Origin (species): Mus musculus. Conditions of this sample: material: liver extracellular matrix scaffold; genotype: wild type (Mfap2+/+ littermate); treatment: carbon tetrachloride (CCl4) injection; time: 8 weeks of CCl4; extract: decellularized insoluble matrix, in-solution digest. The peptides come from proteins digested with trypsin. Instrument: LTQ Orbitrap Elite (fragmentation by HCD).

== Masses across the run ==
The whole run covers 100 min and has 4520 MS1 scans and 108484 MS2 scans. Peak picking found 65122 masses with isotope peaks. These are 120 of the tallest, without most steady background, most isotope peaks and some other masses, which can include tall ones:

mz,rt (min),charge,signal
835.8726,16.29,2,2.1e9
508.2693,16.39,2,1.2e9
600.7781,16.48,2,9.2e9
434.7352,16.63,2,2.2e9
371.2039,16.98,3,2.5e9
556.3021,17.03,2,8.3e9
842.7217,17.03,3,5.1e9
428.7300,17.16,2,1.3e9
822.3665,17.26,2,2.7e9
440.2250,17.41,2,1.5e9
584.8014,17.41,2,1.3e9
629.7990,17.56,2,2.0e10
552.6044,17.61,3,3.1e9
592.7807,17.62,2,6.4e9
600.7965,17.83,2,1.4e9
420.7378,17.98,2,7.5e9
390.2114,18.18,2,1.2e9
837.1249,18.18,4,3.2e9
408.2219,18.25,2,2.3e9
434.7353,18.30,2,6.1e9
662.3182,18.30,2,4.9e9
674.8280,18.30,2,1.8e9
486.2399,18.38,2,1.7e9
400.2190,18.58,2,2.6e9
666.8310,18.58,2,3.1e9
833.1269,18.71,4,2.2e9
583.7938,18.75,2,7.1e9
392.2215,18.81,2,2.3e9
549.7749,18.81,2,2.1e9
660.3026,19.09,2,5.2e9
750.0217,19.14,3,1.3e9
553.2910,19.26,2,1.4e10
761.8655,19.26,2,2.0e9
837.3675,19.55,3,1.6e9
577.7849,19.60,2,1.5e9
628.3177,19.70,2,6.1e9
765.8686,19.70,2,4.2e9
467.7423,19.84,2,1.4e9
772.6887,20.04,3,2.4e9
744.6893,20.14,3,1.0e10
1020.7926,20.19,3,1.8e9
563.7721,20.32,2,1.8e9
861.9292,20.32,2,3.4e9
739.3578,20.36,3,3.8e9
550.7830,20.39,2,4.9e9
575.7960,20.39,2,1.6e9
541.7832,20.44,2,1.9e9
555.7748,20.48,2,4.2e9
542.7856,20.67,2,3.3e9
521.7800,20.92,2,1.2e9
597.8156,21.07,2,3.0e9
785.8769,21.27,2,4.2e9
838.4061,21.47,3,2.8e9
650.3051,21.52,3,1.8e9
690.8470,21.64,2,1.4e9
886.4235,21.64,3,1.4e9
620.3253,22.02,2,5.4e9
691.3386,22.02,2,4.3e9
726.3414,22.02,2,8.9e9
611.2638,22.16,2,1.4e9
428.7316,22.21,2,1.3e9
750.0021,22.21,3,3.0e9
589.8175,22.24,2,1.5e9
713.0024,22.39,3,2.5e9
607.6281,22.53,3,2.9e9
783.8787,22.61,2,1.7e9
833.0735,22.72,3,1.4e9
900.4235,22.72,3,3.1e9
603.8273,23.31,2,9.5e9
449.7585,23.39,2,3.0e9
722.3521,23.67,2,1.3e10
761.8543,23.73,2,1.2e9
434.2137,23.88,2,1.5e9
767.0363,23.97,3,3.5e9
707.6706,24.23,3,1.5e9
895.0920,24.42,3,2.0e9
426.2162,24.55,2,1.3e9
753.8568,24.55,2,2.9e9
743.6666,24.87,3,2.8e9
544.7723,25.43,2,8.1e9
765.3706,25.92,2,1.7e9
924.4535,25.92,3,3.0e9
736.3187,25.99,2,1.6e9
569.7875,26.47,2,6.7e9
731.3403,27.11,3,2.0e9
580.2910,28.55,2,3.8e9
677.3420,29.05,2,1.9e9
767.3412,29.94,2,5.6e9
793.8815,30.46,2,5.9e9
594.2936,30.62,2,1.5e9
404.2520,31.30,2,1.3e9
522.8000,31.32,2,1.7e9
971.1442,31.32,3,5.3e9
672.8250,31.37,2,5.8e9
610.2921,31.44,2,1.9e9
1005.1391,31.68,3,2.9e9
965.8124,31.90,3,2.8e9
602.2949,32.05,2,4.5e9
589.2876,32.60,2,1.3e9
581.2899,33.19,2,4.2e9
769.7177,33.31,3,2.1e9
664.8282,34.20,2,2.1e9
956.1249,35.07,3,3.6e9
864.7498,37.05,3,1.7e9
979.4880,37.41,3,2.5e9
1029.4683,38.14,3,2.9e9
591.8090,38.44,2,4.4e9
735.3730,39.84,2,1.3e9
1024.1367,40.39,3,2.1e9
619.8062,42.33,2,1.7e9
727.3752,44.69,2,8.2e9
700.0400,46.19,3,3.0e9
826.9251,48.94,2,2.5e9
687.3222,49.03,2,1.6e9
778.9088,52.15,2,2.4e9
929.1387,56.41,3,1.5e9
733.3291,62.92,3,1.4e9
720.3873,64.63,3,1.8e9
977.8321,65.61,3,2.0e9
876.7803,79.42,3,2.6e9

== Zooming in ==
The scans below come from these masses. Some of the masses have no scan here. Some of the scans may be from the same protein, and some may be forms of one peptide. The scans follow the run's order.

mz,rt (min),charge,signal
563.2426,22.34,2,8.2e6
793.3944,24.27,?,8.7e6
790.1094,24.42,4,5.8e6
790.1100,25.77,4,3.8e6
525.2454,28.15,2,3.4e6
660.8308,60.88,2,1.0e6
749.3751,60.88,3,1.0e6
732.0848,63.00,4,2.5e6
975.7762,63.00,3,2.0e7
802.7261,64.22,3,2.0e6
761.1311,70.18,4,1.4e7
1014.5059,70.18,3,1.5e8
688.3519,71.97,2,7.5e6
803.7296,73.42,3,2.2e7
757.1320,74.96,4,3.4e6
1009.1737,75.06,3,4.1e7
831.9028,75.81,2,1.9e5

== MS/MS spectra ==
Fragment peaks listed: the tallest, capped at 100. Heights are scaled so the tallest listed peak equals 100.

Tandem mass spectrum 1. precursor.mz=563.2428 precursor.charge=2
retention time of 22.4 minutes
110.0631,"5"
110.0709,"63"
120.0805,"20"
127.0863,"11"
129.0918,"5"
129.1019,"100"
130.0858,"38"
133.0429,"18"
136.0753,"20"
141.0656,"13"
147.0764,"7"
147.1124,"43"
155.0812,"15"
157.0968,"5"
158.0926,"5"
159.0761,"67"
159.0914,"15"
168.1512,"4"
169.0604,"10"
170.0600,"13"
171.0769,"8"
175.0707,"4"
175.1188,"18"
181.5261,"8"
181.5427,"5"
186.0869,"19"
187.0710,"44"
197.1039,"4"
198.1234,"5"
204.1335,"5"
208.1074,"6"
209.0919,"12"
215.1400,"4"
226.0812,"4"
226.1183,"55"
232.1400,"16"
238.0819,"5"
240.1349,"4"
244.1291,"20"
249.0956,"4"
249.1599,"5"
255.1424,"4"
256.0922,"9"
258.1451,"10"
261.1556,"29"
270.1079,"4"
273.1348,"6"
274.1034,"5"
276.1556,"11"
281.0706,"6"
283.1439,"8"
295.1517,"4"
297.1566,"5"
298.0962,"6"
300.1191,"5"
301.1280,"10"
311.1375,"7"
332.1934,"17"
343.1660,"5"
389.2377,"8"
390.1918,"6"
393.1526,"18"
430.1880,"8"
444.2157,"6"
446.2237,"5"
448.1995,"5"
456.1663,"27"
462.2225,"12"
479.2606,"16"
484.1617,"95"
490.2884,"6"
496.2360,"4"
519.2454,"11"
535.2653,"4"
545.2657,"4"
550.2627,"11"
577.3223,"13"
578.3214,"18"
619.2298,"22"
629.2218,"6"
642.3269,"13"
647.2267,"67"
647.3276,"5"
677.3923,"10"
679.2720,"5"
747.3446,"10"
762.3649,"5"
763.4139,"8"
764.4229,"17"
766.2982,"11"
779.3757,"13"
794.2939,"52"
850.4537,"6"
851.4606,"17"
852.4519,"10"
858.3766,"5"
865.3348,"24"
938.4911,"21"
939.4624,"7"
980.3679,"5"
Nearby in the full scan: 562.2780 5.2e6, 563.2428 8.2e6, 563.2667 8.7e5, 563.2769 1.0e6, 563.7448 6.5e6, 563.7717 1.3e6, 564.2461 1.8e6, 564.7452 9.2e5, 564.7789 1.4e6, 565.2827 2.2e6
Candidate sequences:
1. [Formyl]-GTC[Carbamidomethyl]HYFANK - 0.85
Protein: Collagen alpha-2(IV) chain (Col4a2, P08122)
Ion assignments: 147.1124: y(1), 261.1556: y(2), 332.1934: y(3), 479.2606: y(4), 240.1349: y(4)²⁺, 642.3269: y(5), 779.3757: y(6), 390.1918: y(6)²⁺, 187.0710: b(2), 484.1617: b(4), 647.2267: b(5), 794.2939: b(6), 865.3348: b(7), 129.1019: y(1)-H2O, 130.0858: y(1)-NH3, 244.1291: y(2)-NH3, 762.3649: y(6)-NH3, 169.0604: b(2)-H2O, 629.2218: b(5)-H2O, 159.0761: a(2), 456.1663: a(4), 619.2298: a(5), 766.2982: a(6), 158.0926: int AN-CO, 186.0869: int AN, 273.1348: int HY-CO, 283.1439: int YF-CO, 298.0962: int C[Carbamidomethyl]H, 301.1280: int HY, 311.1375: int YF, 448.1995: int HYF, 110.0709: immonium H, 120.0805: immonium F, 133.0429: immonium C(cam), 136.0753: immonium Y

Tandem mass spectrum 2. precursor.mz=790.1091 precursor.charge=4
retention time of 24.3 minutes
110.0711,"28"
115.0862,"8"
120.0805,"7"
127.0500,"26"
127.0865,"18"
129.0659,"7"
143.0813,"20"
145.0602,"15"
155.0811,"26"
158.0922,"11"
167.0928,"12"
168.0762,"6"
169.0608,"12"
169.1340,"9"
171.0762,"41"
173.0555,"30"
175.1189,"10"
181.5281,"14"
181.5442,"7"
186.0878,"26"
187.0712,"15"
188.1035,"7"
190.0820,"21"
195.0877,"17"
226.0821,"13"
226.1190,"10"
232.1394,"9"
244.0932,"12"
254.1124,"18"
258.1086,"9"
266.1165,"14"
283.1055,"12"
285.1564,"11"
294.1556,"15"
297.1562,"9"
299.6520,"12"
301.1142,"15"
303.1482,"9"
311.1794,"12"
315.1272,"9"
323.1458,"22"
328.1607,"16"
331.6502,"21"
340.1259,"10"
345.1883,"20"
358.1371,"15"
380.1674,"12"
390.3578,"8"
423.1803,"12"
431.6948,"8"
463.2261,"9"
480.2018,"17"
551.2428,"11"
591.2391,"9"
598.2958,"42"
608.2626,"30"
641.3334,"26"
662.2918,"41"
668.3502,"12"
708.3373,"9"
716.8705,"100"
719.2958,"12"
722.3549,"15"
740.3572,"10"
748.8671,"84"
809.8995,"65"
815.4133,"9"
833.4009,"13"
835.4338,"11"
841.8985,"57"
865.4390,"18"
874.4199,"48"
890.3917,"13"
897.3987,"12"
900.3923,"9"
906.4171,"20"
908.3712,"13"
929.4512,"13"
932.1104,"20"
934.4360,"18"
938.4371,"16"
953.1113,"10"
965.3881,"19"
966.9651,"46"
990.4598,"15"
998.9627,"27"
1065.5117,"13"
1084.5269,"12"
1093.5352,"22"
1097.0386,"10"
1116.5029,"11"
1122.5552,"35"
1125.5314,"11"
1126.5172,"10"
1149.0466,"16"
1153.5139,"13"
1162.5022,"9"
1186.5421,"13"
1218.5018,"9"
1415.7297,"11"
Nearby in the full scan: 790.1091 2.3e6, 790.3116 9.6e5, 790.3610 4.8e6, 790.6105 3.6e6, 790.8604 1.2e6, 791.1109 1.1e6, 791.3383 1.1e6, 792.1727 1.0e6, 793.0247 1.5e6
Candidate sequences:
1. GDQGPMGHQGPVGQEGEPGRP[Oxidation]GSPGLP[Oxidation]GM[Oxidation]P[Oxidation]GR - 0.30
2. GDQGPMGHQGPVGQEGEP[Oxidation]GRPGSPGLP[Oxidation]GM[Oxidation]P[Oxidation]GR - 0.05
Protein: Collagen alpha-2(IV) chain (Col4a2, P08122), if the peptide is right
Ion assignments (top candidate): 175.1189: y(1), 232.1394: y(2), 345.1883: y(3), 662.2918: y(6), 331.6502: y(6)²⁺, 929.4512: y(9), 1186.5421: y(12), 748.8671: y(15)²⁺, 841.8985: y(17)²⁺, 906.4171: y(18)²⁺, 998.9627: y(20)²⁺, 1125.5314: y(23)²⁺, 953.1113: y(29)³⁺, 173.0555: b(2), 301.1142: b(3), 358.1371: b(4), 908.3712: b(9), 965.3881: b(10), 158.0922: y(1)-NH3, 328.1607: y(3)-NH3, 598.2958: y(6)-CH4SO, 299.6520: y(6)-CH4SO²⁺, 1122.5552: y(12)-CH4SO, 716.8705: y(15)-CH4SO²⁺, 740.3572: y(15)-NH3²⁺, 809.8995: y(17)-CH4SO²⁺, 874.4199: y(18)-CH4SO²⁺, 966.9651: y(20)-CH4SO²⁺, 1093.5352: y(23)-CH4SO²⁺, 283.1055: b(3)-H2O, 340.1259: b(4)-H2O, 145.0602: a(2), 258.1086: int P[Oxidation]GS, 285.1564: int VGQ, 315.1272: int GQE, 323.1458: int GHQ, 380.1674: int GHQG, 423.1803: int PMGH, 551.2428: int PMGHQ, 608.2626: int PMGHQG, 110.0711: immonium H

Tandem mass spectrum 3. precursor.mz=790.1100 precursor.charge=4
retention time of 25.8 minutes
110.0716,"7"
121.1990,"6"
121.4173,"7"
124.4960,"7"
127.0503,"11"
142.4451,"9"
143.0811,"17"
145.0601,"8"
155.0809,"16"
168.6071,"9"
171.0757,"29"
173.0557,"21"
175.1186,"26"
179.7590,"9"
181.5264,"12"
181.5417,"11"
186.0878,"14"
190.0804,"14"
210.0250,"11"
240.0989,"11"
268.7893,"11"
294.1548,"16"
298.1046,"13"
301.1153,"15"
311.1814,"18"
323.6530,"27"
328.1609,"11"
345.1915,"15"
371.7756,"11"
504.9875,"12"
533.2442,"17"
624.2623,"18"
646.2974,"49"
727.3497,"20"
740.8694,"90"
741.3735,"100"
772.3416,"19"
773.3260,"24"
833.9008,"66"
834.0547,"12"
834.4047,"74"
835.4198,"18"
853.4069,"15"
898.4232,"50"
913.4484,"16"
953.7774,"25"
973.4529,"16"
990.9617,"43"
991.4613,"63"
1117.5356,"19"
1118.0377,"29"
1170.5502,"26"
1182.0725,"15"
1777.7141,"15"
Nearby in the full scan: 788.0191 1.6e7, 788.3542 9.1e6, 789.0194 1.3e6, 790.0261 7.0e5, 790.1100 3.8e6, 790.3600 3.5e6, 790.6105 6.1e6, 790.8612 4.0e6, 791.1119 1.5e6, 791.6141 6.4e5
Candidate sequences:
1. GDQGPM[Oxidation]GHQGPVGQEGEPGRP[Oxidation]GSPGLP[Oxidation]GMP[Oxidation]GR - 0.20
2. GDQGP[Oxidation]MGHQGPVGQEGEPGRP[Oxidation]GSPGLP[Oxidation]GMP[Oxidation]GR - 0.15
Protein: Collagen alpha-2(IV) chain (Col4a2, P08122), if the peptide is right
Ion assignments (top candidate): 175.1186: y(1), 345.1915: y(3), 533.2442: y(5), 646.2974: y(6), 323.6530: y(6)²⁺, 913.4484: y(9), 1170.5502: y(12), 740.8694: y(15)²⁺, 833.9008: y(17)²⁺, 898.4232: y(18)²⁺, 990.9617: y(20)²⁺, 1117.5356: y(23)²⁺, 173.0557: b(2), 301.1153: b(3), 328.1609: y(3)-NH3, 145.0601: a(2), 143.0811: int P[Oxidation]G-CO, 155.0809: int GP, 171.0757: int P[Oxidation]G, 186.0878: int QG, 311.1814: int PGR, 110.0716: immonium H, 741.3735: y(15)²⁺+i, 834.4047: y(17)²⁺+i, 991.4613: y(20)²⁺+i, 1118.0377: y(23)²⁺+i

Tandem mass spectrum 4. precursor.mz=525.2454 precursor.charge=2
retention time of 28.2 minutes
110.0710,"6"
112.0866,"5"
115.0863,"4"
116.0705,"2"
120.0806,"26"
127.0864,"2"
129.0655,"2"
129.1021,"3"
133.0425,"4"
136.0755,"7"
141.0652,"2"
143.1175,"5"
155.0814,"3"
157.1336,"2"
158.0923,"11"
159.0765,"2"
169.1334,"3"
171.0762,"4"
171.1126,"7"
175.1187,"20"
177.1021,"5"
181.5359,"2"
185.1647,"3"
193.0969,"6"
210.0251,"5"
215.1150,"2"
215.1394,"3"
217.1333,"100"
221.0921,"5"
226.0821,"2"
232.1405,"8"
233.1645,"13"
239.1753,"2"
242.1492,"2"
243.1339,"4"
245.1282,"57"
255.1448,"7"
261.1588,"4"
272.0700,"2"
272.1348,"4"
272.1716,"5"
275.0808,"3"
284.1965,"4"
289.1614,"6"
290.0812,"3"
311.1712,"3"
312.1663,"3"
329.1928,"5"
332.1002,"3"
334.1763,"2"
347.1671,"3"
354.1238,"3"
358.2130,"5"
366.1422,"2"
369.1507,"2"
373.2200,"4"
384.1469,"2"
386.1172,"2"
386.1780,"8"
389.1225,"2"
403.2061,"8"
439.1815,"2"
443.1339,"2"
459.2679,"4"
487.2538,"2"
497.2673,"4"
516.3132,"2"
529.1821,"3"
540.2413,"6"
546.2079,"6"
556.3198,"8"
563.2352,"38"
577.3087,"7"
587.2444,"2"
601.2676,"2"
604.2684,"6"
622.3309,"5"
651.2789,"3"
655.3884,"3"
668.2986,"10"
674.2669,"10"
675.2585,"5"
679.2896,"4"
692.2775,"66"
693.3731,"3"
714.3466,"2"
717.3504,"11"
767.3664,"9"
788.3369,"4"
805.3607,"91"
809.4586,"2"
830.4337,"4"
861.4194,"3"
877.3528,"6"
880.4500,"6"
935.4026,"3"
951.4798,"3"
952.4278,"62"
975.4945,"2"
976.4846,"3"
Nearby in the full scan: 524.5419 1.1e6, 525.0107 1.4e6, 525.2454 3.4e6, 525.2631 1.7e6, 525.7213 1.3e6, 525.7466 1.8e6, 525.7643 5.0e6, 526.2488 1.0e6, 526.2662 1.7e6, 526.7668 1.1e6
Candidate sequences:
1. PFIEC[Carbamidomethyl]NGGR - 0.99
Protein: Collagen alpha-2(IV) chain (Col4a2, P08122)
Ion assignments: 175.1187: y(1), 232.1405: y(2), 289.1614: y(3), 403.2061: y(4), 563.2352: y(5), 692.2775: y(6), 805.3607: y(7), 952.4278: y(8), 245.1282: b(2), 358.2130: b(3), 487.2538: b(4), 158.0923: y(1)-NH3, 215.1150: y(2)-NH3, 272.1348: y(3)-NH3, 386.1780: y(4)-NH3, 546.2079: y(5)-NH3, 674.2669: y(6)-H2O, 788.3369: y(7)-NH3, 935.4026: y(8)-NH3, 217.1333: a(2), 215.1394: int IE-CO, 233.1645: int FI-CO, 243.1339: int IE, 261.1588: int FI, 272.0700: int EC[Carbamidomethyl]-H2O, 275.0808: int C[Carbamidomethyl]N, 290.0812: int EC[Carbamidomethyl], 332.1002: int C[Carbamidomethyl]NG, 389.1225: int C[Carbamidomethyl]NGG, 112.0866: immonium R-NH3, 120.0806: immonium F, 133.0425: immonium C(cam)

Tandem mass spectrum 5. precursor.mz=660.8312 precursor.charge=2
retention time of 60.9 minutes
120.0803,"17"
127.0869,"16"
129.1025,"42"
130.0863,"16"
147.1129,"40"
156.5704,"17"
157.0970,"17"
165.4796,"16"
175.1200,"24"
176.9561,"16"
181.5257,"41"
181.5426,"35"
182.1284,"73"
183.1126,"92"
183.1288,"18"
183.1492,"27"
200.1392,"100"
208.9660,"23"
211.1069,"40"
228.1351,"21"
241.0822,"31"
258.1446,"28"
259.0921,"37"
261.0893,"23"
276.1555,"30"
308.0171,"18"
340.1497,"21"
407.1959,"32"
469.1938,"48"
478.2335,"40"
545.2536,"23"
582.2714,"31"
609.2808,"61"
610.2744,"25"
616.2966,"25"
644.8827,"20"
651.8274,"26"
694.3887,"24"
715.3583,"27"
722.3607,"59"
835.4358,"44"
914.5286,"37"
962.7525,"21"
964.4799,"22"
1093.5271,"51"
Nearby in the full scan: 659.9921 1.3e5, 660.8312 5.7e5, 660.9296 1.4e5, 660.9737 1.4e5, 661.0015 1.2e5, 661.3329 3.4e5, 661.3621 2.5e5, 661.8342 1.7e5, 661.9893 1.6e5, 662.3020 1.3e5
Candidate sequences:
1. QVEELLMAMEK - 0.99
Protein: ELKS/Rab6-interacting/CAST family member 1 (Erc1, Q99MI1)
Ion assignments: 147.1129: y(1), 276.1555: y(2), 407.1959: y(3), 478.2335: y(4), 609.2808: y(5), 722.3607: y(6), 835.4358: y(7), 964.4799: y(8), 1093.5271: y(9), 228.1351: b(2), 129.1025: y(1)-H2O, 130.0863: y(1)-NH3, 258.1446: y(2)-H2O, 211.1069: b(2)-NH3, 340.1497: b(3)-NH3, 469.1938: b(4)-NH3, 582.2714: b(5)-NH3, 200.1392: a(2), 651.8274: precursor-H2O²⁺, 241.0822: int EE-H2O, 259.0921: int EE, 261.0893: int ME

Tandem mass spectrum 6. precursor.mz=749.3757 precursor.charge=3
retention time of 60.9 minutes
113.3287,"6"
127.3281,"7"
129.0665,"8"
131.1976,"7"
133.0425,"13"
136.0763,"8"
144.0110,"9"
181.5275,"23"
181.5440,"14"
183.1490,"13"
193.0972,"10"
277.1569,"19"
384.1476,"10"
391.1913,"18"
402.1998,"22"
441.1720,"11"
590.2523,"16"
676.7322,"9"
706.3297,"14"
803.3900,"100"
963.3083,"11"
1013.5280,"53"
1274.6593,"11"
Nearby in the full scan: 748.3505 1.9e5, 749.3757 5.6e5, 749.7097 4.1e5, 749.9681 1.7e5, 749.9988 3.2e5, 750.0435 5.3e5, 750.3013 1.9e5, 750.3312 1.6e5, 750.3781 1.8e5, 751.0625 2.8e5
Candidate sequences:
1. LYLQQGQLC[Carbamidomethyl]EPLPSLDESR - 0.90
Protein: Nicotinate phosphoribosyltransferase (Naprt, Q8CC86)
Ion assignments: 391.1913: y(3), 706.3297: y(6), 803.3900: y(7), 402.1998: y(7)²⁺, 1013.5280: y(9), 277.1569: b(2), 133.0425: immonium C(cam), 136.0763: immonium Y

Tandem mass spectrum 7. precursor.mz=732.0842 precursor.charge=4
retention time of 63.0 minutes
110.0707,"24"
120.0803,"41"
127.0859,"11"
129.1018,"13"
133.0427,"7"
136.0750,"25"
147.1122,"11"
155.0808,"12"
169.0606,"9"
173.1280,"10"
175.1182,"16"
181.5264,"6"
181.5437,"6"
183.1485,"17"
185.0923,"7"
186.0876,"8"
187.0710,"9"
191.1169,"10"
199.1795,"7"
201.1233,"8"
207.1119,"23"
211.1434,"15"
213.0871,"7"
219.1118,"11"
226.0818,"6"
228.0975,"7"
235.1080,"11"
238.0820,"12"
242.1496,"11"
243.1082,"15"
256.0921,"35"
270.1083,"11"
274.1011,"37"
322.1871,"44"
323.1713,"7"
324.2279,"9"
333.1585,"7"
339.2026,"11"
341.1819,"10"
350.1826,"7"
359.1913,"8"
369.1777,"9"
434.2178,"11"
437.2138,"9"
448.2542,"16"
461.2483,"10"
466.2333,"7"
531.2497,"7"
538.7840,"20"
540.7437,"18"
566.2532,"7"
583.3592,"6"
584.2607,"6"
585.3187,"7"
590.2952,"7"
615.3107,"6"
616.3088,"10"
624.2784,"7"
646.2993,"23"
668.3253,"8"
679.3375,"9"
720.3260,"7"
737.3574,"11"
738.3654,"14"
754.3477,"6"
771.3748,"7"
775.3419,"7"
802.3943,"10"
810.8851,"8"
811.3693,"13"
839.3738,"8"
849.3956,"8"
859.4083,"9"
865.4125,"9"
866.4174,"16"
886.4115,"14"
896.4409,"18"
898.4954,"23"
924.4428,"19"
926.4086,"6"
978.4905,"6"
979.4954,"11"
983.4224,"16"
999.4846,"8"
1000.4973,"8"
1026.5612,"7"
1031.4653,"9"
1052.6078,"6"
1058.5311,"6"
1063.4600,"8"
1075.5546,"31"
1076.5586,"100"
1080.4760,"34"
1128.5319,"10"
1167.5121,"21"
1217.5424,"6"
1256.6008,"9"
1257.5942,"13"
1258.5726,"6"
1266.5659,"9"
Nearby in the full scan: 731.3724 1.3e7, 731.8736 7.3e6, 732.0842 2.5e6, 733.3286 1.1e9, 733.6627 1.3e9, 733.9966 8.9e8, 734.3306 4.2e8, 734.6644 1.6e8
Candidate sequences:
1. SFLMHTAAGDEGGGQSLVSPGSC[Carbamidomethyl]LEDFR - 0.99
Protein: Collagen alpha-2(IV) chain (Col4a2, P08122)
Ion assignments: 175.1182: y(1), 322.1871: y(2), 437.2138: y(3), 219.1118: y(3)²⁺, 566.2532: y(4), 679.3375: y(5), 839.3738: y(6), 926.4086: y(7), 983.4224: y(8), 1080.4760: y(9), 540.7437: y(9)²⁺, 1167.5121: y(10), 584.2607: y(10)²⁺, 1266.5659: y(11), 235.1080: b(2), 859.4083: b(8), 1031.4653: b(10), 1217.5424: b(12), 1063.4600: y(9)-NH3, 207.1119: a(2), 243.1082: int GGQ, 341.1819: int VSPG, 110.0707: immonium H, 120.0803: immonium F, 133.0427: immonium C(cam)

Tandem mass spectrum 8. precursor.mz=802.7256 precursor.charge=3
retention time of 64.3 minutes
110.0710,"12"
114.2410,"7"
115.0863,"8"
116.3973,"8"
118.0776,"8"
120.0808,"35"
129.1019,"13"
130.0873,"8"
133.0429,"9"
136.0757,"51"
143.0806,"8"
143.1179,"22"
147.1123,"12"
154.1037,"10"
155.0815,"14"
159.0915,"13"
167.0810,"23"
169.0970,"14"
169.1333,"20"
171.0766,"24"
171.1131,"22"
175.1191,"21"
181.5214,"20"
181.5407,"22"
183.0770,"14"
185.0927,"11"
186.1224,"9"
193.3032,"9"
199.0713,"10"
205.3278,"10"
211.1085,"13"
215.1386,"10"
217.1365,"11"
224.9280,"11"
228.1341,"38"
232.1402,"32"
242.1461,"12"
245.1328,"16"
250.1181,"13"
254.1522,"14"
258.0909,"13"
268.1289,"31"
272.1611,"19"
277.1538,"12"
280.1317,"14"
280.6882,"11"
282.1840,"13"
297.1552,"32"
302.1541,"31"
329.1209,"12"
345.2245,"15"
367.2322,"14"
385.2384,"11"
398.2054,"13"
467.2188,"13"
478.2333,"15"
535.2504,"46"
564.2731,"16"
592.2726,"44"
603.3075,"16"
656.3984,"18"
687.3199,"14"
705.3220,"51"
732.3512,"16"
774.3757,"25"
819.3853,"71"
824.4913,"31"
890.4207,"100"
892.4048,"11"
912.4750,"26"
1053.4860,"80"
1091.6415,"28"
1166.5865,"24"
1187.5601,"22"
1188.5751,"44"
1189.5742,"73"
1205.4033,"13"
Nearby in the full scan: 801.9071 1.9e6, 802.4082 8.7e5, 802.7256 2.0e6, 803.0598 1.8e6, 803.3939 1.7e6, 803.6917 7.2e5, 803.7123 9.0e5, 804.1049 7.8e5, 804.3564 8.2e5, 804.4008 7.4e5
Candidate sequences:
1. AVTLQGNLDPC[Carbamidomethyl]ALYASEEEIGR - 0.99
Protein: Uroporphyrinogen decarboxylase (Urod, P70697)
Ion assignments: 175.1191: y(1), 232.1402: y(2), 345.2245: y(3), 603.3075: y(5), 302.1541: y(5)²⁺, 732.3512: y(6), 819.3853: y(7), 890.4207: y(8), 1053.4860: y(9), 171.1131: b(2), 272.1611: b(3), 912.4750: b(9), 254.1522: b(3)-H2O, 367.2322: b(4)-H2O, 143.1179: a(2), 133.0429: immonium C(cam), 136.0757: immonium Y

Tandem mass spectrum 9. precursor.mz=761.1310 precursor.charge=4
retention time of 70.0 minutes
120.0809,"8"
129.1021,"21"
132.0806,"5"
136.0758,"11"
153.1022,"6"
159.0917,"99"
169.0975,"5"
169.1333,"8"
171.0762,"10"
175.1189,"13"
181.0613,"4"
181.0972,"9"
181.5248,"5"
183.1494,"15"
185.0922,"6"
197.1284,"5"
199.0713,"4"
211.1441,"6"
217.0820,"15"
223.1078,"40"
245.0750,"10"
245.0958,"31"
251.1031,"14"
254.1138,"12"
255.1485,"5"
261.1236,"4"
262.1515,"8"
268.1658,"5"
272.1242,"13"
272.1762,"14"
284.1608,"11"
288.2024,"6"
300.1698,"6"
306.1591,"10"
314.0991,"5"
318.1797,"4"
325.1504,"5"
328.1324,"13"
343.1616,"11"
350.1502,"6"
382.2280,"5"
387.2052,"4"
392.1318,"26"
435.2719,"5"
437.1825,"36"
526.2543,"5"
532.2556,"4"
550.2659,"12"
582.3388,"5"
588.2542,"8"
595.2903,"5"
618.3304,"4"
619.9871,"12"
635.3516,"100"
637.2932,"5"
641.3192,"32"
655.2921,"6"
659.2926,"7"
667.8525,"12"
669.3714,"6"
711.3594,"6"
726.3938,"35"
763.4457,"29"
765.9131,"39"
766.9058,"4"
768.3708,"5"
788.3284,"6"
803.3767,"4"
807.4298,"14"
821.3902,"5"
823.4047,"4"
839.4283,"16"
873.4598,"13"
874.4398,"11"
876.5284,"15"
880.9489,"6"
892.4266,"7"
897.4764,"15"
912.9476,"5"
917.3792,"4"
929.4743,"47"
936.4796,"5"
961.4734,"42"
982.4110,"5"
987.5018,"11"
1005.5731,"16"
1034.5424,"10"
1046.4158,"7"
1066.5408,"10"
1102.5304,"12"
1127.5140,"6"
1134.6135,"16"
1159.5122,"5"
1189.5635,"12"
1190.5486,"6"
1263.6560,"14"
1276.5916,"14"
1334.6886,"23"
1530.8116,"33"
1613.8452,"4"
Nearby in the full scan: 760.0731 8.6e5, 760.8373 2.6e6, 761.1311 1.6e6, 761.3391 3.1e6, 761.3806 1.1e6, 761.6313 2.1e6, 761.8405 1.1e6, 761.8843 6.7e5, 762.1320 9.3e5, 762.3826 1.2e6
Candidate sequences:
1. SYWLSTTAPLPM[Oxidation]M[Oxidation]PVAEEEIKPYISR - 0.99
Protein: Collagen alpha-2(IV) chain (Col4a2, P08122)
Ion assignments: 175.1189: y(1), 262.1515: y(2), 635.3516: y(5), 318.1797: y(5)²⁺, 763.4457: y(6), 382.2280: y(6)²⁺, 876.5284: y(7), 1005.5731: y(8), 1134.6135: y(9), 1263.6560: y(10), 1334.6886: y(11), 667.8525: y(11)²⁺, 1530.8116: y(13), 765.9131: y(13)²⁺, 839.4283: y(14)²⁺, 912.9476: y(15)²⁺, 961.4734: y(16)²⁺, 641.3192: y(16)³⁺, 1066.5408: y(18)²⁺, 711.3594: y(18)³⁺, 251.1031: b(2), 437.1825: b(3), 550.2659: b(4), 637.2932: b(5), 618.3304: y(5)-NH3, 1613.8452: y(14)-CH4SO, 807.4298: y(14)-CH4SO²⁺, 880.9489: y(15)-CH4SO²⁺, 929.4743: y(16)-CH4SO²⁺, 1034.5424: y(18)-CH4SO²⁺, 532.2556: b(4)-H2O, 821.3902: b(7)-H2O, 892.4266: b(8)-H2O, 223.1078: a(2), 169.0975: int AP, 169.1333: int PV-CO, 183.1494: int PL-CO, 197.1284: int PV, 211.1441: int PL, 245.0958: int PM[Oxidation], 261.1236: int PY, 268.1658: int PVA, 272.1762: int WL-CO, 300.1698: int WL, 350.1502: int YW, 387.2052: int WLS, 392.1318: int PM[Oxidation]M[Oxidation], 526.2543: int PVAEE, 588.2542: int PM[Oxidation]M[Oxidation]PV, 655.2921: int PVAEEE, 659.2926: int PM[Oxidation]M[Oxidation]PVA, 136.0758: immonium Y, 159.0917: immonium W

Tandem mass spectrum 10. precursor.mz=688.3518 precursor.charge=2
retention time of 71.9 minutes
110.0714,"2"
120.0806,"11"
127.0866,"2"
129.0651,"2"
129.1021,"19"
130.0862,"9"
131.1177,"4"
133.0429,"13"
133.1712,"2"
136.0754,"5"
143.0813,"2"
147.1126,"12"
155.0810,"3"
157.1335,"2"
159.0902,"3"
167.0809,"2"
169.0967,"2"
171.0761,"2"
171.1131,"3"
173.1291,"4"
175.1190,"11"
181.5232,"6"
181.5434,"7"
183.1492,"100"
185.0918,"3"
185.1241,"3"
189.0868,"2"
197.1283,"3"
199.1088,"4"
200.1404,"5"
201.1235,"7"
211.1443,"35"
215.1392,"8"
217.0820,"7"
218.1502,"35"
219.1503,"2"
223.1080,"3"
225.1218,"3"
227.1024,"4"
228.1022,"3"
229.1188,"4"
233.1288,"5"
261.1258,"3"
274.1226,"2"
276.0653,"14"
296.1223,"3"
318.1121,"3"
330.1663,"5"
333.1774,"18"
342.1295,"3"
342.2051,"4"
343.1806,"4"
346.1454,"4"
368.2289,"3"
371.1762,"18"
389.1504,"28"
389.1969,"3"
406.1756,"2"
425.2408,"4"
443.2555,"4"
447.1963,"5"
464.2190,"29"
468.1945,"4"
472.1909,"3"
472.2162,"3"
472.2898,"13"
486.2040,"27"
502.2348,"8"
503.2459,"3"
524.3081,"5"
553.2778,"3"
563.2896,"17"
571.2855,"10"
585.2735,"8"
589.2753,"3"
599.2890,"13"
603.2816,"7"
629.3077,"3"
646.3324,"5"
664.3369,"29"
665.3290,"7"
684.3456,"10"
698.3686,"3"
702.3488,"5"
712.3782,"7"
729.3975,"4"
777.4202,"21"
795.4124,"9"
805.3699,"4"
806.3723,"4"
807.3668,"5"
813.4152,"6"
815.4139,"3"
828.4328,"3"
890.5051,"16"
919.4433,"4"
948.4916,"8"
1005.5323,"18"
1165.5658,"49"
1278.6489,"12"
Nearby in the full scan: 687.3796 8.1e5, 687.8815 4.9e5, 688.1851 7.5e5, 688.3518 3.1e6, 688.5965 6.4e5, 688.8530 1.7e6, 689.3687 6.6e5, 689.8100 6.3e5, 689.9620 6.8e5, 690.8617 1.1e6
Candidate sequences:
1. PLC[Carbamidomethyl]DLLTVMDAK - 0.99
Protein: Importin subunit alpha-5 (Kpna1, Q60960)
Ion assignments: 147.1126: y(1), 218.1502: y(2), 333.1774: y(3), 464.2190: y(4), 563.2896: y(5), 664.3369: y(6), 777.4202: y(7), 890.5051: y(8), 1005.5323: y(9), 1165.5658: y(10), 1278.6489: y(11), 211.1443: b(2), 371.1762: b(3), 486.2040: b(4), 599.2890: b(5), 712.3782: b(6), 813.4152: b(7), 129.1021: y(1)-H2O, 130.0862: y(1)-NH3, 200.1404: y(2)-H2O, 201.1235: y(2)-NH3, 447.1963: y(4)-NH3, 646.3324: y(6)-H2O, 468.1945: b(4)-H2O, 795.4124: b(7)-H2O, 183.1492: a(2), 343.1806: a(3), 197.1283: int LT-H2O, 215.1392: int LT, 229.1188: int DL, 274.1226: int LC[Carbamidomethyl], 276.0653: int C[Carbamidomethyl]D, 318.1121: int MDA, 342.2051: int DLL, 346.1454: int VMD, 389.1504: int LC[Carbamidomethyl]D, 502.2348: int LC[Carbamidomethyl]DL, 133.0429: immonium C(cam)

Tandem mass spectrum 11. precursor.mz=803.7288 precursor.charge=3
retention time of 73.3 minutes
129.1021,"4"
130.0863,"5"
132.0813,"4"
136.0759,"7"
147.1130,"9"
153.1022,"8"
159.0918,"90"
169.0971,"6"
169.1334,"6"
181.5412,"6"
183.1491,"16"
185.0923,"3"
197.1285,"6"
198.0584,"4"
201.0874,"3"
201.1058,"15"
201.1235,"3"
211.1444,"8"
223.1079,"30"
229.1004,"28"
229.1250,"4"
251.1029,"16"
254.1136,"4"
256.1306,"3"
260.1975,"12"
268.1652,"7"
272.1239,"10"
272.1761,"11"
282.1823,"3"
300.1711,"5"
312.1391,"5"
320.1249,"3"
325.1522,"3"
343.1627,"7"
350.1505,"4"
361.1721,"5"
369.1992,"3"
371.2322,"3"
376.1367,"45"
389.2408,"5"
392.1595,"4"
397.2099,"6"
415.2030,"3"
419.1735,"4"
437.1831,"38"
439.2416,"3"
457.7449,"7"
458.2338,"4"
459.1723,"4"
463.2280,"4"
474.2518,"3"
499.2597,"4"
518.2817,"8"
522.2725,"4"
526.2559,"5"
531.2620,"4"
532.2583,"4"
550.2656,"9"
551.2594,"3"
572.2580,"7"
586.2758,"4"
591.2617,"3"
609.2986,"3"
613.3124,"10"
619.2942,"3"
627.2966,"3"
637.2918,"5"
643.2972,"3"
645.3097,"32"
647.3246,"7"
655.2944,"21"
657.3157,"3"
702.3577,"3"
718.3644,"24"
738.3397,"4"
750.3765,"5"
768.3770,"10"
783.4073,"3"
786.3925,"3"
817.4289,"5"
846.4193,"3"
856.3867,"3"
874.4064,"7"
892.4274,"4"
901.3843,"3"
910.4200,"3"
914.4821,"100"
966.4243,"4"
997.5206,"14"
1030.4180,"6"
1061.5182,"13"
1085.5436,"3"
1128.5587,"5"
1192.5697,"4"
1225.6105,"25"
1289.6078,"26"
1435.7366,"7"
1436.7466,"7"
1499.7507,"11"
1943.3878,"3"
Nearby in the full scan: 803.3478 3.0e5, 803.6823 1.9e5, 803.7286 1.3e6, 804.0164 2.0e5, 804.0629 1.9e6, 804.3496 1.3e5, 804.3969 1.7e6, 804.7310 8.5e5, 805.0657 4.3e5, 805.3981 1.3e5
Compared with scan 9, this peptide measures about 632.33 Da lighter. The peaks in common include that scan's b(2), b(3), b(4) and b(5). Shifted by that mass, divided by the ion's charge: scan 9's y(16)²⁺ to 645.3097 (y(11)²⁺ here), y(18)²⁺ to 750.3765 (y(13)²⁺ here).
Candidate sequences:
1. SYWLSTTAPLPMM[Oxidation]PVAEEEIK - 0.99
Protein: Collagen alpha-2(IV) chain (Col4a2, P08122)
Ion assignments: 147.1130: y(1), 260.1975: y(2), 389.2408: y(3), 518.2817: y(4), 647.3246: y(5), 718.3644: y(6), 817.4289: y(7), 914.4821: y(8), 457.7449: y(8)²⁺, 1061.5182: y(9), 531.2620: y(9)²⁺, 1192.5697: y(10), 1289.6078: y(11), 645.3097: y(11)²⁺, 1499.7507: y(13), 750.3765: y(13)²⁺, 251.1029: b(2), 437.1831: b(3), 550.2656: b(4), 637.2918: b(5), 738.3397: b(6), 910.4200: b(8), 129.1021: y(1)-H2O, 130.0863: y(1)-NH3, 371.2322: y(3)-H2O, 997.5206: y(9)-CH4SO, 499.2597: y(9)-CH4SO²⁺, 1128.5587: y(10)-CH4SO, 1225.6105: y(11)-CH4SO, 613.3124: y(11)-CH4SO²⁺, 419.1735: b(3)-H2O, 532.2583: b(4)-H2O, 619.2942: b(5)-H2O, 892.4274: b(8)-H2O, 223.1079: a(2), 522.2725: a(4), 609.2986: a(5), 169.0971: int AP, 169.1334: int PV-CO, 183.1491: int PL-CO, 197.1285: int PV, 201.0874: int AE, 201.1058: int PM-CO, 201.1235: int LS, 211.1444: int PL, 229.1004: int PM, 268.1652: int PVA, 272.1761: int WL-CO, 282.1823: int APL, 300.1711: int WL, 350.1505: int YW, 361.1721: int STTA, 376.1367: int PMM[Oxidation], 397.2099: int PVAE, 415.2030: int M[Oxidation]PVA, 459.1723: int AEEE, 572.2580: int PMM[Oxidation]PV, 586.2758: int PLPMM[Oxidation], 643.2972: int PMM[Oxidation]PVA, 655.2944: int PVAEEE, 136.0759: immonium Y, 159.0918: immonium W

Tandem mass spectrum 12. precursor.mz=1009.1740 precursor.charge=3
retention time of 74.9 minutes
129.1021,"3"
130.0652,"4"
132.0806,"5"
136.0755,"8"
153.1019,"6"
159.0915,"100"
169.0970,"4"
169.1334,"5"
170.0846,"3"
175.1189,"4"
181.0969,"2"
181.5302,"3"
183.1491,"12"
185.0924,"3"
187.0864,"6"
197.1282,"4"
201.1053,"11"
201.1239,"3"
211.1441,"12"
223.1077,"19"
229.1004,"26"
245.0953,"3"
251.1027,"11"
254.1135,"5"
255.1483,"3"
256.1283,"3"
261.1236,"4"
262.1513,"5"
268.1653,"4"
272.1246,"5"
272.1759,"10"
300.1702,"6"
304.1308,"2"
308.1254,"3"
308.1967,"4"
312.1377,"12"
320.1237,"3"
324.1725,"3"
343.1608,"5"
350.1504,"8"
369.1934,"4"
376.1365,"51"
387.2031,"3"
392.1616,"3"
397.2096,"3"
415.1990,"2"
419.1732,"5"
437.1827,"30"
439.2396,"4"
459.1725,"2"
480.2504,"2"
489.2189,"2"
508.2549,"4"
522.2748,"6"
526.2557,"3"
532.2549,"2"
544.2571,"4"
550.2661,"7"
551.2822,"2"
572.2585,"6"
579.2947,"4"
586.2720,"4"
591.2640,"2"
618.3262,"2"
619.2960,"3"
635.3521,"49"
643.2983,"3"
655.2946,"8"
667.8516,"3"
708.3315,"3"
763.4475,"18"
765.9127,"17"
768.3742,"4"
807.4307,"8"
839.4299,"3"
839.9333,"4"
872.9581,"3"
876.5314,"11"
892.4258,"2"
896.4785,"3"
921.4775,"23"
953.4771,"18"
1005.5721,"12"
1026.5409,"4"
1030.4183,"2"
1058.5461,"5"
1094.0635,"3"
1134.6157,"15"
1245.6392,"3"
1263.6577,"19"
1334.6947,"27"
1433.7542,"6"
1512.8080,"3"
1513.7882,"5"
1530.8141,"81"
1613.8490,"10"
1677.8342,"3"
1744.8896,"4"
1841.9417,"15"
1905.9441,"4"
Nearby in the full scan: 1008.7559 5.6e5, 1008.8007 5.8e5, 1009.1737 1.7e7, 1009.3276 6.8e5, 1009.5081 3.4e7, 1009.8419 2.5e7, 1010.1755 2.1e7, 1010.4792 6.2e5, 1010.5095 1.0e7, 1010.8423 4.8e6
Relative to scan 9, this peptide measures about 15.99 Da lighter. Shared peaks include that scan's y(8), y(9), y(10), y(11), y(11)²⁺, y(13), y(13)²⁺ and y(14)²⁺. Shifted by that mass, divided by the ion's charge: scan 9's y(16)²⁺ to 953.4771, y(18)²⁺ to 1058.5461.
Candidate sequences:
1. SYWLSTTAPLPMM[Oxidation]PVAEEEIKPYISR - 0.95
Protein: Collagen alpha-2(IV) chain (Col4a2, P08122)
Ion assignments: 175.1189: y(1), 262.1513: y(2), 635.3521: y(5), 763.4475: y(6), 876.5314: y(7), 1005.5721: y(8), 1134.6157: y(9), 1263.6577: y(10), 1334.6947: y(11), 667.8516: y(11)²⁺, 1433.7542: y(12), 1530.8141: y(13), 765.9127: y(13)²⁺, 839.4299: y(14)²⁺, 1905.9441: y(16), 953.4771: y(16)²⁺, 1058.5461: y(18)²⁺, 1094.0635: y(19)²⁺, 251.1027: b(2), 437.1827: b(3), 550.2661: b(4), 618.3262: y(5)-NH3, 1245.6392: y(10)-H2O, 1512.8080: y(13)-H2O, 1513.7882: y(13)-NH3, 1613.8490: y(14)-CH4SO, 807.4307: y(14)-CH4SO²⁺, 1744.8896: y(15)-CH4SO, 1841.9417: y(16)-CH4SO, 921.4775: y(16)-CH4SO²⁺, 1026.5409: y(18)-CH4SO²⁺, 419.1732: b(3)-H2O, 532.2549: b(4)-H2O, 892.4258: b(8)-H2O, 223.1077: a(2), 522.2748: a(4), 169.0970: int AP, 169.1334: int PV-CO, 183.1491: int PL-CO, 197.1282: int PV, 201.1053: int PM-CO, 201.1239: int LS, 211.1441: int PL, 229.1004: int PM, 245.0953: int M[Oxidation]P, 261.1236: int PY, 268.1653: int PVA, 272.1759: int WL-CO, 300.1702: int WL, 308.1967: int PLP, 350.1504: int YW, 369.1934: int WLS-H2O, 376.1365: int PMM[Oxidation], 387.2031: int WLS, 397.2096: int PVAE, 415.1990: int M[Oxidation]PVA, 439.2396: int PLPM, 459.1725: int AEEE, 489.2189: int LPMM[Oxidation], 572.2585: int PMM[Oxidation]PV, 586.2720: int PLPMM[Oxidation], 643.2983: int PMM[Oxidation]PVA, 655.2946: int PVAEEE, 136.0755: immonium Y, 159.0915: immonium W, 839.9333: y(14)²⁺+i

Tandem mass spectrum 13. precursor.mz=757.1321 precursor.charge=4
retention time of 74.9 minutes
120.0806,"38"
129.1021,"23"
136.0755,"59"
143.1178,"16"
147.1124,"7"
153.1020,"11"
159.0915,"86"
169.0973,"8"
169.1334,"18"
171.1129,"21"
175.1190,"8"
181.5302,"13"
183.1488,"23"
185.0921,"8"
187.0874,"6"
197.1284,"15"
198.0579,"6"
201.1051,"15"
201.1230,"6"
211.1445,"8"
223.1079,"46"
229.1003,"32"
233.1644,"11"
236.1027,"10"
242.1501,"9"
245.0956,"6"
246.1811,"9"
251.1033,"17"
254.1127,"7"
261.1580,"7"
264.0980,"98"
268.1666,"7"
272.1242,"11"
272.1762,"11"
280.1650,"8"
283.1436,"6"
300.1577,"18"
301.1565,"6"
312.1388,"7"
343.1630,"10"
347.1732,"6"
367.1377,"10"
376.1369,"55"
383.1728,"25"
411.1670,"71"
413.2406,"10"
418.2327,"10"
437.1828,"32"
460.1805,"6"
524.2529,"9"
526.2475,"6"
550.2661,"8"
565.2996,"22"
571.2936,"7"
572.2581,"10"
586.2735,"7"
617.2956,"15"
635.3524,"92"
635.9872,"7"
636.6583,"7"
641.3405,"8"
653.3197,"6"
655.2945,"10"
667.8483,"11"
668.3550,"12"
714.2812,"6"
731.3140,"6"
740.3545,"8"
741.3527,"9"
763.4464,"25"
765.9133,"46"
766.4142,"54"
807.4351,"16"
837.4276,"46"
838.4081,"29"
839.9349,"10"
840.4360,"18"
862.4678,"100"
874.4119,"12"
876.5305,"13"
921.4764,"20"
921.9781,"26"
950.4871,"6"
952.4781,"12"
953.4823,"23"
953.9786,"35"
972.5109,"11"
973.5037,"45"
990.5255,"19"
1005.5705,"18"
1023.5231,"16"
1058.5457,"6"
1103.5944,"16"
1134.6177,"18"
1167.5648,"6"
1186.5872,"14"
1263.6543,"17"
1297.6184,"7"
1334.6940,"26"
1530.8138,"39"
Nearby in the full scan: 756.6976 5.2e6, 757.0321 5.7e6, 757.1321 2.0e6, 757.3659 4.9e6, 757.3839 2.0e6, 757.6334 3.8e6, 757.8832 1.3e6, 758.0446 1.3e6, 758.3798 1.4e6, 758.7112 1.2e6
Same neutral mass as scan 12, at another charge and at about the same time. A modification may sit on another residue here, which would move the fragments between the two sites. Recurring here: that scan's y(9), y(10), y(11), y(11)²⁺, y(13), y(13)²⁺, y(16)²⁺ and y(18)²⁺.
Candidate sequences:
1. SYWLSTTAPLPM[Oxidation]MPVAEEEIKPYISR - 0.50
2. SYWLSTTAPLPMM[Oxidation]PVAEEEIKPYISR - 0.45
Protein: Collagen alpha-2(IV) chain (Col4a2, P08122)
Ion assignments (top candidate): 175.1190: y(1), 635.3524: y(5), 763.4464: y(6), 876.5305: y(7), 1005.5705: y(8), 1134.6177: y(9), 1263.6543: y(10), 1334.6940: y(11), 667.8483: y(11)²⁺, 1530.8138: y(13), 765.9133: y(13)²⁺, 953.4823: y(16)²⁺, 635.9872: y(16)³⁺, 1058.5457: y(18)²⁺, 251.1033: b(2), 437.1828: b(3), 550.2661: b(4), 921.4764: y(16)-CH4SO²⁺, 1186.5872: y(21)-NH3²⁺, 223.1079: a(2), 268.1666: int PVA, 300.1577: int VAE, 376.1369: int PM[Oxidation]M, 526.2475: int PVAEE, 572.2581: int PM[Oxidation]MPV, 586.2735: int PLPM[Oxidation]M, 655.2945: int PVAEEE, 136.0755: immonium Y, 159.0915: immonium W, 668.3550: y(11)²⁺+i, 766.4142: y(13)²⁺+i, 921.9781: y(16)-CH4SO²⁺+i, 953.9786: y(16)²⁺+i

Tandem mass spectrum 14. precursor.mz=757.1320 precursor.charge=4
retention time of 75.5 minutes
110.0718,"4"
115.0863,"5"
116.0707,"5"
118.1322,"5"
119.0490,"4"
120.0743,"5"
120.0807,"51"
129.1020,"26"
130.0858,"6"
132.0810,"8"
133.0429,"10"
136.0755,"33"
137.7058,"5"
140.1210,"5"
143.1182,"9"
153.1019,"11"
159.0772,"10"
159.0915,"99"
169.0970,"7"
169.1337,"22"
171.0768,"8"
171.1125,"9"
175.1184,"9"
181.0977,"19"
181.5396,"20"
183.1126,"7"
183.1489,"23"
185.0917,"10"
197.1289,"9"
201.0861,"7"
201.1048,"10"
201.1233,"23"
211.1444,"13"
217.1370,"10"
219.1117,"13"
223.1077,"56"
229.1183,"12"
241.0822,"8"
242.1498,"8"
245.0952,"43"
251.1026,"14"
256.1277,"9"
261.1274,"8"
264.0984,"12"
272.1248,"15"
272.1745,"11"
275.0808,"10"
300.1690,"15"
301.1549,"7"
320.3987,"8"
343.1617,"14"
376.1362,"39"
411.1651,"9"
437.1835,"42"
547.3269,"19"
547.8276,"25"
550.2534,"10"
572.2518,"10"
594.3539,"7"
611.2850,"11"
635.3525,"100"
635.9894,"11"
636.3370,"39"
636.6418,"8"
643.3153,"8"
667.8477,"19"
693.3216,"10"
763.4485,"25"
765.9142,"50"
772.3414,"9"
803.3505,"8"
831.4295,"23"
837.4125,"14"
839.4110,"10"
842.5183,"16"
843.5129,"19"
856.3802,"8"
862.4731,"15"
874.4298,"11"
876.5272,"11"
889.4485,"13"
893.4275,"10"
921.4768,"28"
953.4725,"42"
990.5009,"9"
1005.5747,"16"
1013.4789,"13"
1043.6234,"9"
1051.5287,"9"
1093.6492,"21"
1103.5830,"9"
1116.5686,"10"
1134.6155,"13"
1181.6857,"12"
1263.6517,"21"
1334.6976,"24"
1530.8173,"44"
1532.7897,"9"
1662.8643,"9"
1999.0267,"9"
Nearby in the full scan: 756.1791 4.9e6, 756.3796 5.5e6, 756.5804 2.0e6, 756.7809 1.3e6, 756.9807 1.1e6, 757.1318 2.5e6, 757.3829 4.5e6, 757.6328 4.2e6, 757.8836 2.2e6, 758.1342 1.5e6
The same neutral mass as scan 12, at another charge. A modification may sit on another residue here, which would move the fragments between the two sites. The peaks in common include that scan's y(8), y(9), y(10), y(11), y(11)²⁺, y(13), y(13)²⁺ and y(16)²⁺.
Candidate sequences:
1. SYWLSTTAPLPM[Oxidation]MPVAEEEIKPYISR - 0.95
Protein: Collagen alpha-2(IV) chain (Col4a2, P08122)
Ion assignments: 175.1184: y(1), 635.3525: y(5), 763.4485: y(6), 876.5272: y(7), 1005.5747: y(8), 1134.6155: y(9), 1263.6517: y(10), 1334.6976: y(11), 667.8477: y(11)²⁺, 1530.8173: y(13), 765.9142: y(13)²⁺, 831.4295: y(14)²⁺, 953.4725: y(16)²⁺, 635.9894: y(16)³⁺, 251.1026: b(2), 437.1835: b(3), 921.4768: y(16)-CH4SO²⁺, 223.1077: a(2), 376.1362: int PM[Oxidation]M, 136.0755: immonium Y, 159.0915: immonium W

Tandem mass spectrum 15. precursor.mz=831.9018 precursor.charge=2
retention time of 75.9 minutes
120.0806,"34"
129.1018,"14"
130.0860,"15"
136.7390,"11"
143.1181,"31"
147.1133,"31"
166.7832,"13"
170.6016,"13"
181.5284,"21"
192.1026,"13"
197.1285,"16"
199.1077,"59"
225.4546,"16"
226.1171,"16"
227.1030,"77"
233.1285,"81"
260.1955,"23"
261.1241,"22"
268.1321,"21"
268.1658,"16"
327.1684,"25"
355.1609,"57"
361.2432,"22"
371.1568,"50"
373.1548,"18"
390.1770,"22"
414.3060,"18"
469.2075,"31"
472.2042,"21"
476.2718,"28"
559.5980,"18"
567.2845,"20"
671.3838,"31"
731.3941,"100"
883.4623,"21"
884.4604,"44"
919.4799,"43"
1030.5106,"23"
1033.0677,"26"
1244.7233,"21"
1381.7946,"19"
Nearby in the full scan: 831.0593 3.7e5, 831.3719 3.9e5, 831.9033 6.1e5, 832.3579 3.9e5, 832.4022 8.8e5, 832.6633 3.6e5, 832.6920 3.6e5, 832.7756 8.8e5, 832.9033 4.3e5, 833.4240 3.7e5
Candidate sequences:
1. PEQNFQSTPSADTLK - 0.99
Protein: Collagen alpha-2(IV) chain (Col4a2, P08122)
Ion assignments: 147.1133: y(1), 260.1955: y(2), 361.2432: y(3), 476.2718: y(4), 731.3941: y(7), 919.4799: y(9), 227.1030: b(2), 355.1609: b(3), 469.2075: b(4), 129.1018: y(1)-H2O, 130.0860: y(1)-NH3, 1030.5106: y(10)-NH3, 199.1077: a(2), 327.1684: a(3), 371.1568: int PSAD, 390.1770: int QNF, 472.2042: int PSADT, 120.0806: immonium F

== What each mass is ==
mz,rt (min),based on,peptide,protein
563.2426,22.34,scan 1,[Formyl]-GTC[Carbamidomethyl]HYFANK,Col4a2
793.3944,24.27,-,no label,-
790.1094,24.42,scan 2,GDQGPMGHQGPVGQEGEPGRP[Oxidation]GSPGLP[Oxidation]GM[Oxidation]P[Oxidation]GR (only a guess),"Col4a2, if the peptide is right"
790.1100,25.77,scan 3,GDQGPM[Oxidation]GHQGPVGQEGEPGRP[Oxidation]GSPGLP[Oxidation]GMP[Oxidation]GR (only a guess),"Col4a2, if the peptide is right"
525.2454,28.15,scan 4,PFIEC[Carbamidomethyl]NGGR,Col4a2
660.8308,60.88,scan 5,QVEELLMAMEK,Erc1
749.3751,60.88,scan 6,LYLQQGQLC[Carbamidomethyl]EPLPSLDESR,Naprt
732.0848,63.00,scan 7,SFLMHTAAGDEGGGQSLVSPGSC[Carbamidomethyl]LEDFR,Col4a2
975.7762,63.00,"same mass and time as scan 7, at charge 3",SFLMHTAAGDEGGGQSLVSPGSC[Carbamidomethyl]LEDFR,Col4a2
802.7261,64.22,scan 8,AVTLQGNLDPC[Carbamidomethyl]ALYASEEEIGR,Urod
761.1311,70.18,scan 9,SYWLSTTAPLPM[Oxidation]M[Oxidation]PVAEEEIKPYISR,Col4a2
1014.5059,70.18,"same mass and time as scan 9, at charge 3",SYWLSTTAPLPM[Oxidation]M[Oxidation]PVAEEEIKPYISR,Col4a2
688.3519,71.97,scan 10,PLC[Carbamidomethyl]DLLTVMDAK,Kpna1
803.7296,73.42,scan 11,SYWLSTTAPLPMM[Oxidation]PVAEEEIK,Col4a2
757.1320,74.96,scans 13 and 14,SYWLSTTAPLPM[Oxidation]MPVAEEEIKPYISR,Col4a2
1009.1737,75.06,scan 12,SYWLSTTAPLPMM[Oxidation]PVAEEEIKPYISR,Col4a2
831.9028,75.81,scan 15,PEQNFQSTPSADTLK,Col4a2

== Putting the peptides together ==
- Scans 1, 4, 7, 9, 11, 12, 13, 14 and 15: 6 peptides of Collagen alpha-2(IV) chain (Col4a2, P08122). These scans cover residues 1559-1584, 1619-1646, 1649-1666 and 1675-1689 of its 1707 residues. Scans 2 and 3 may belong here too.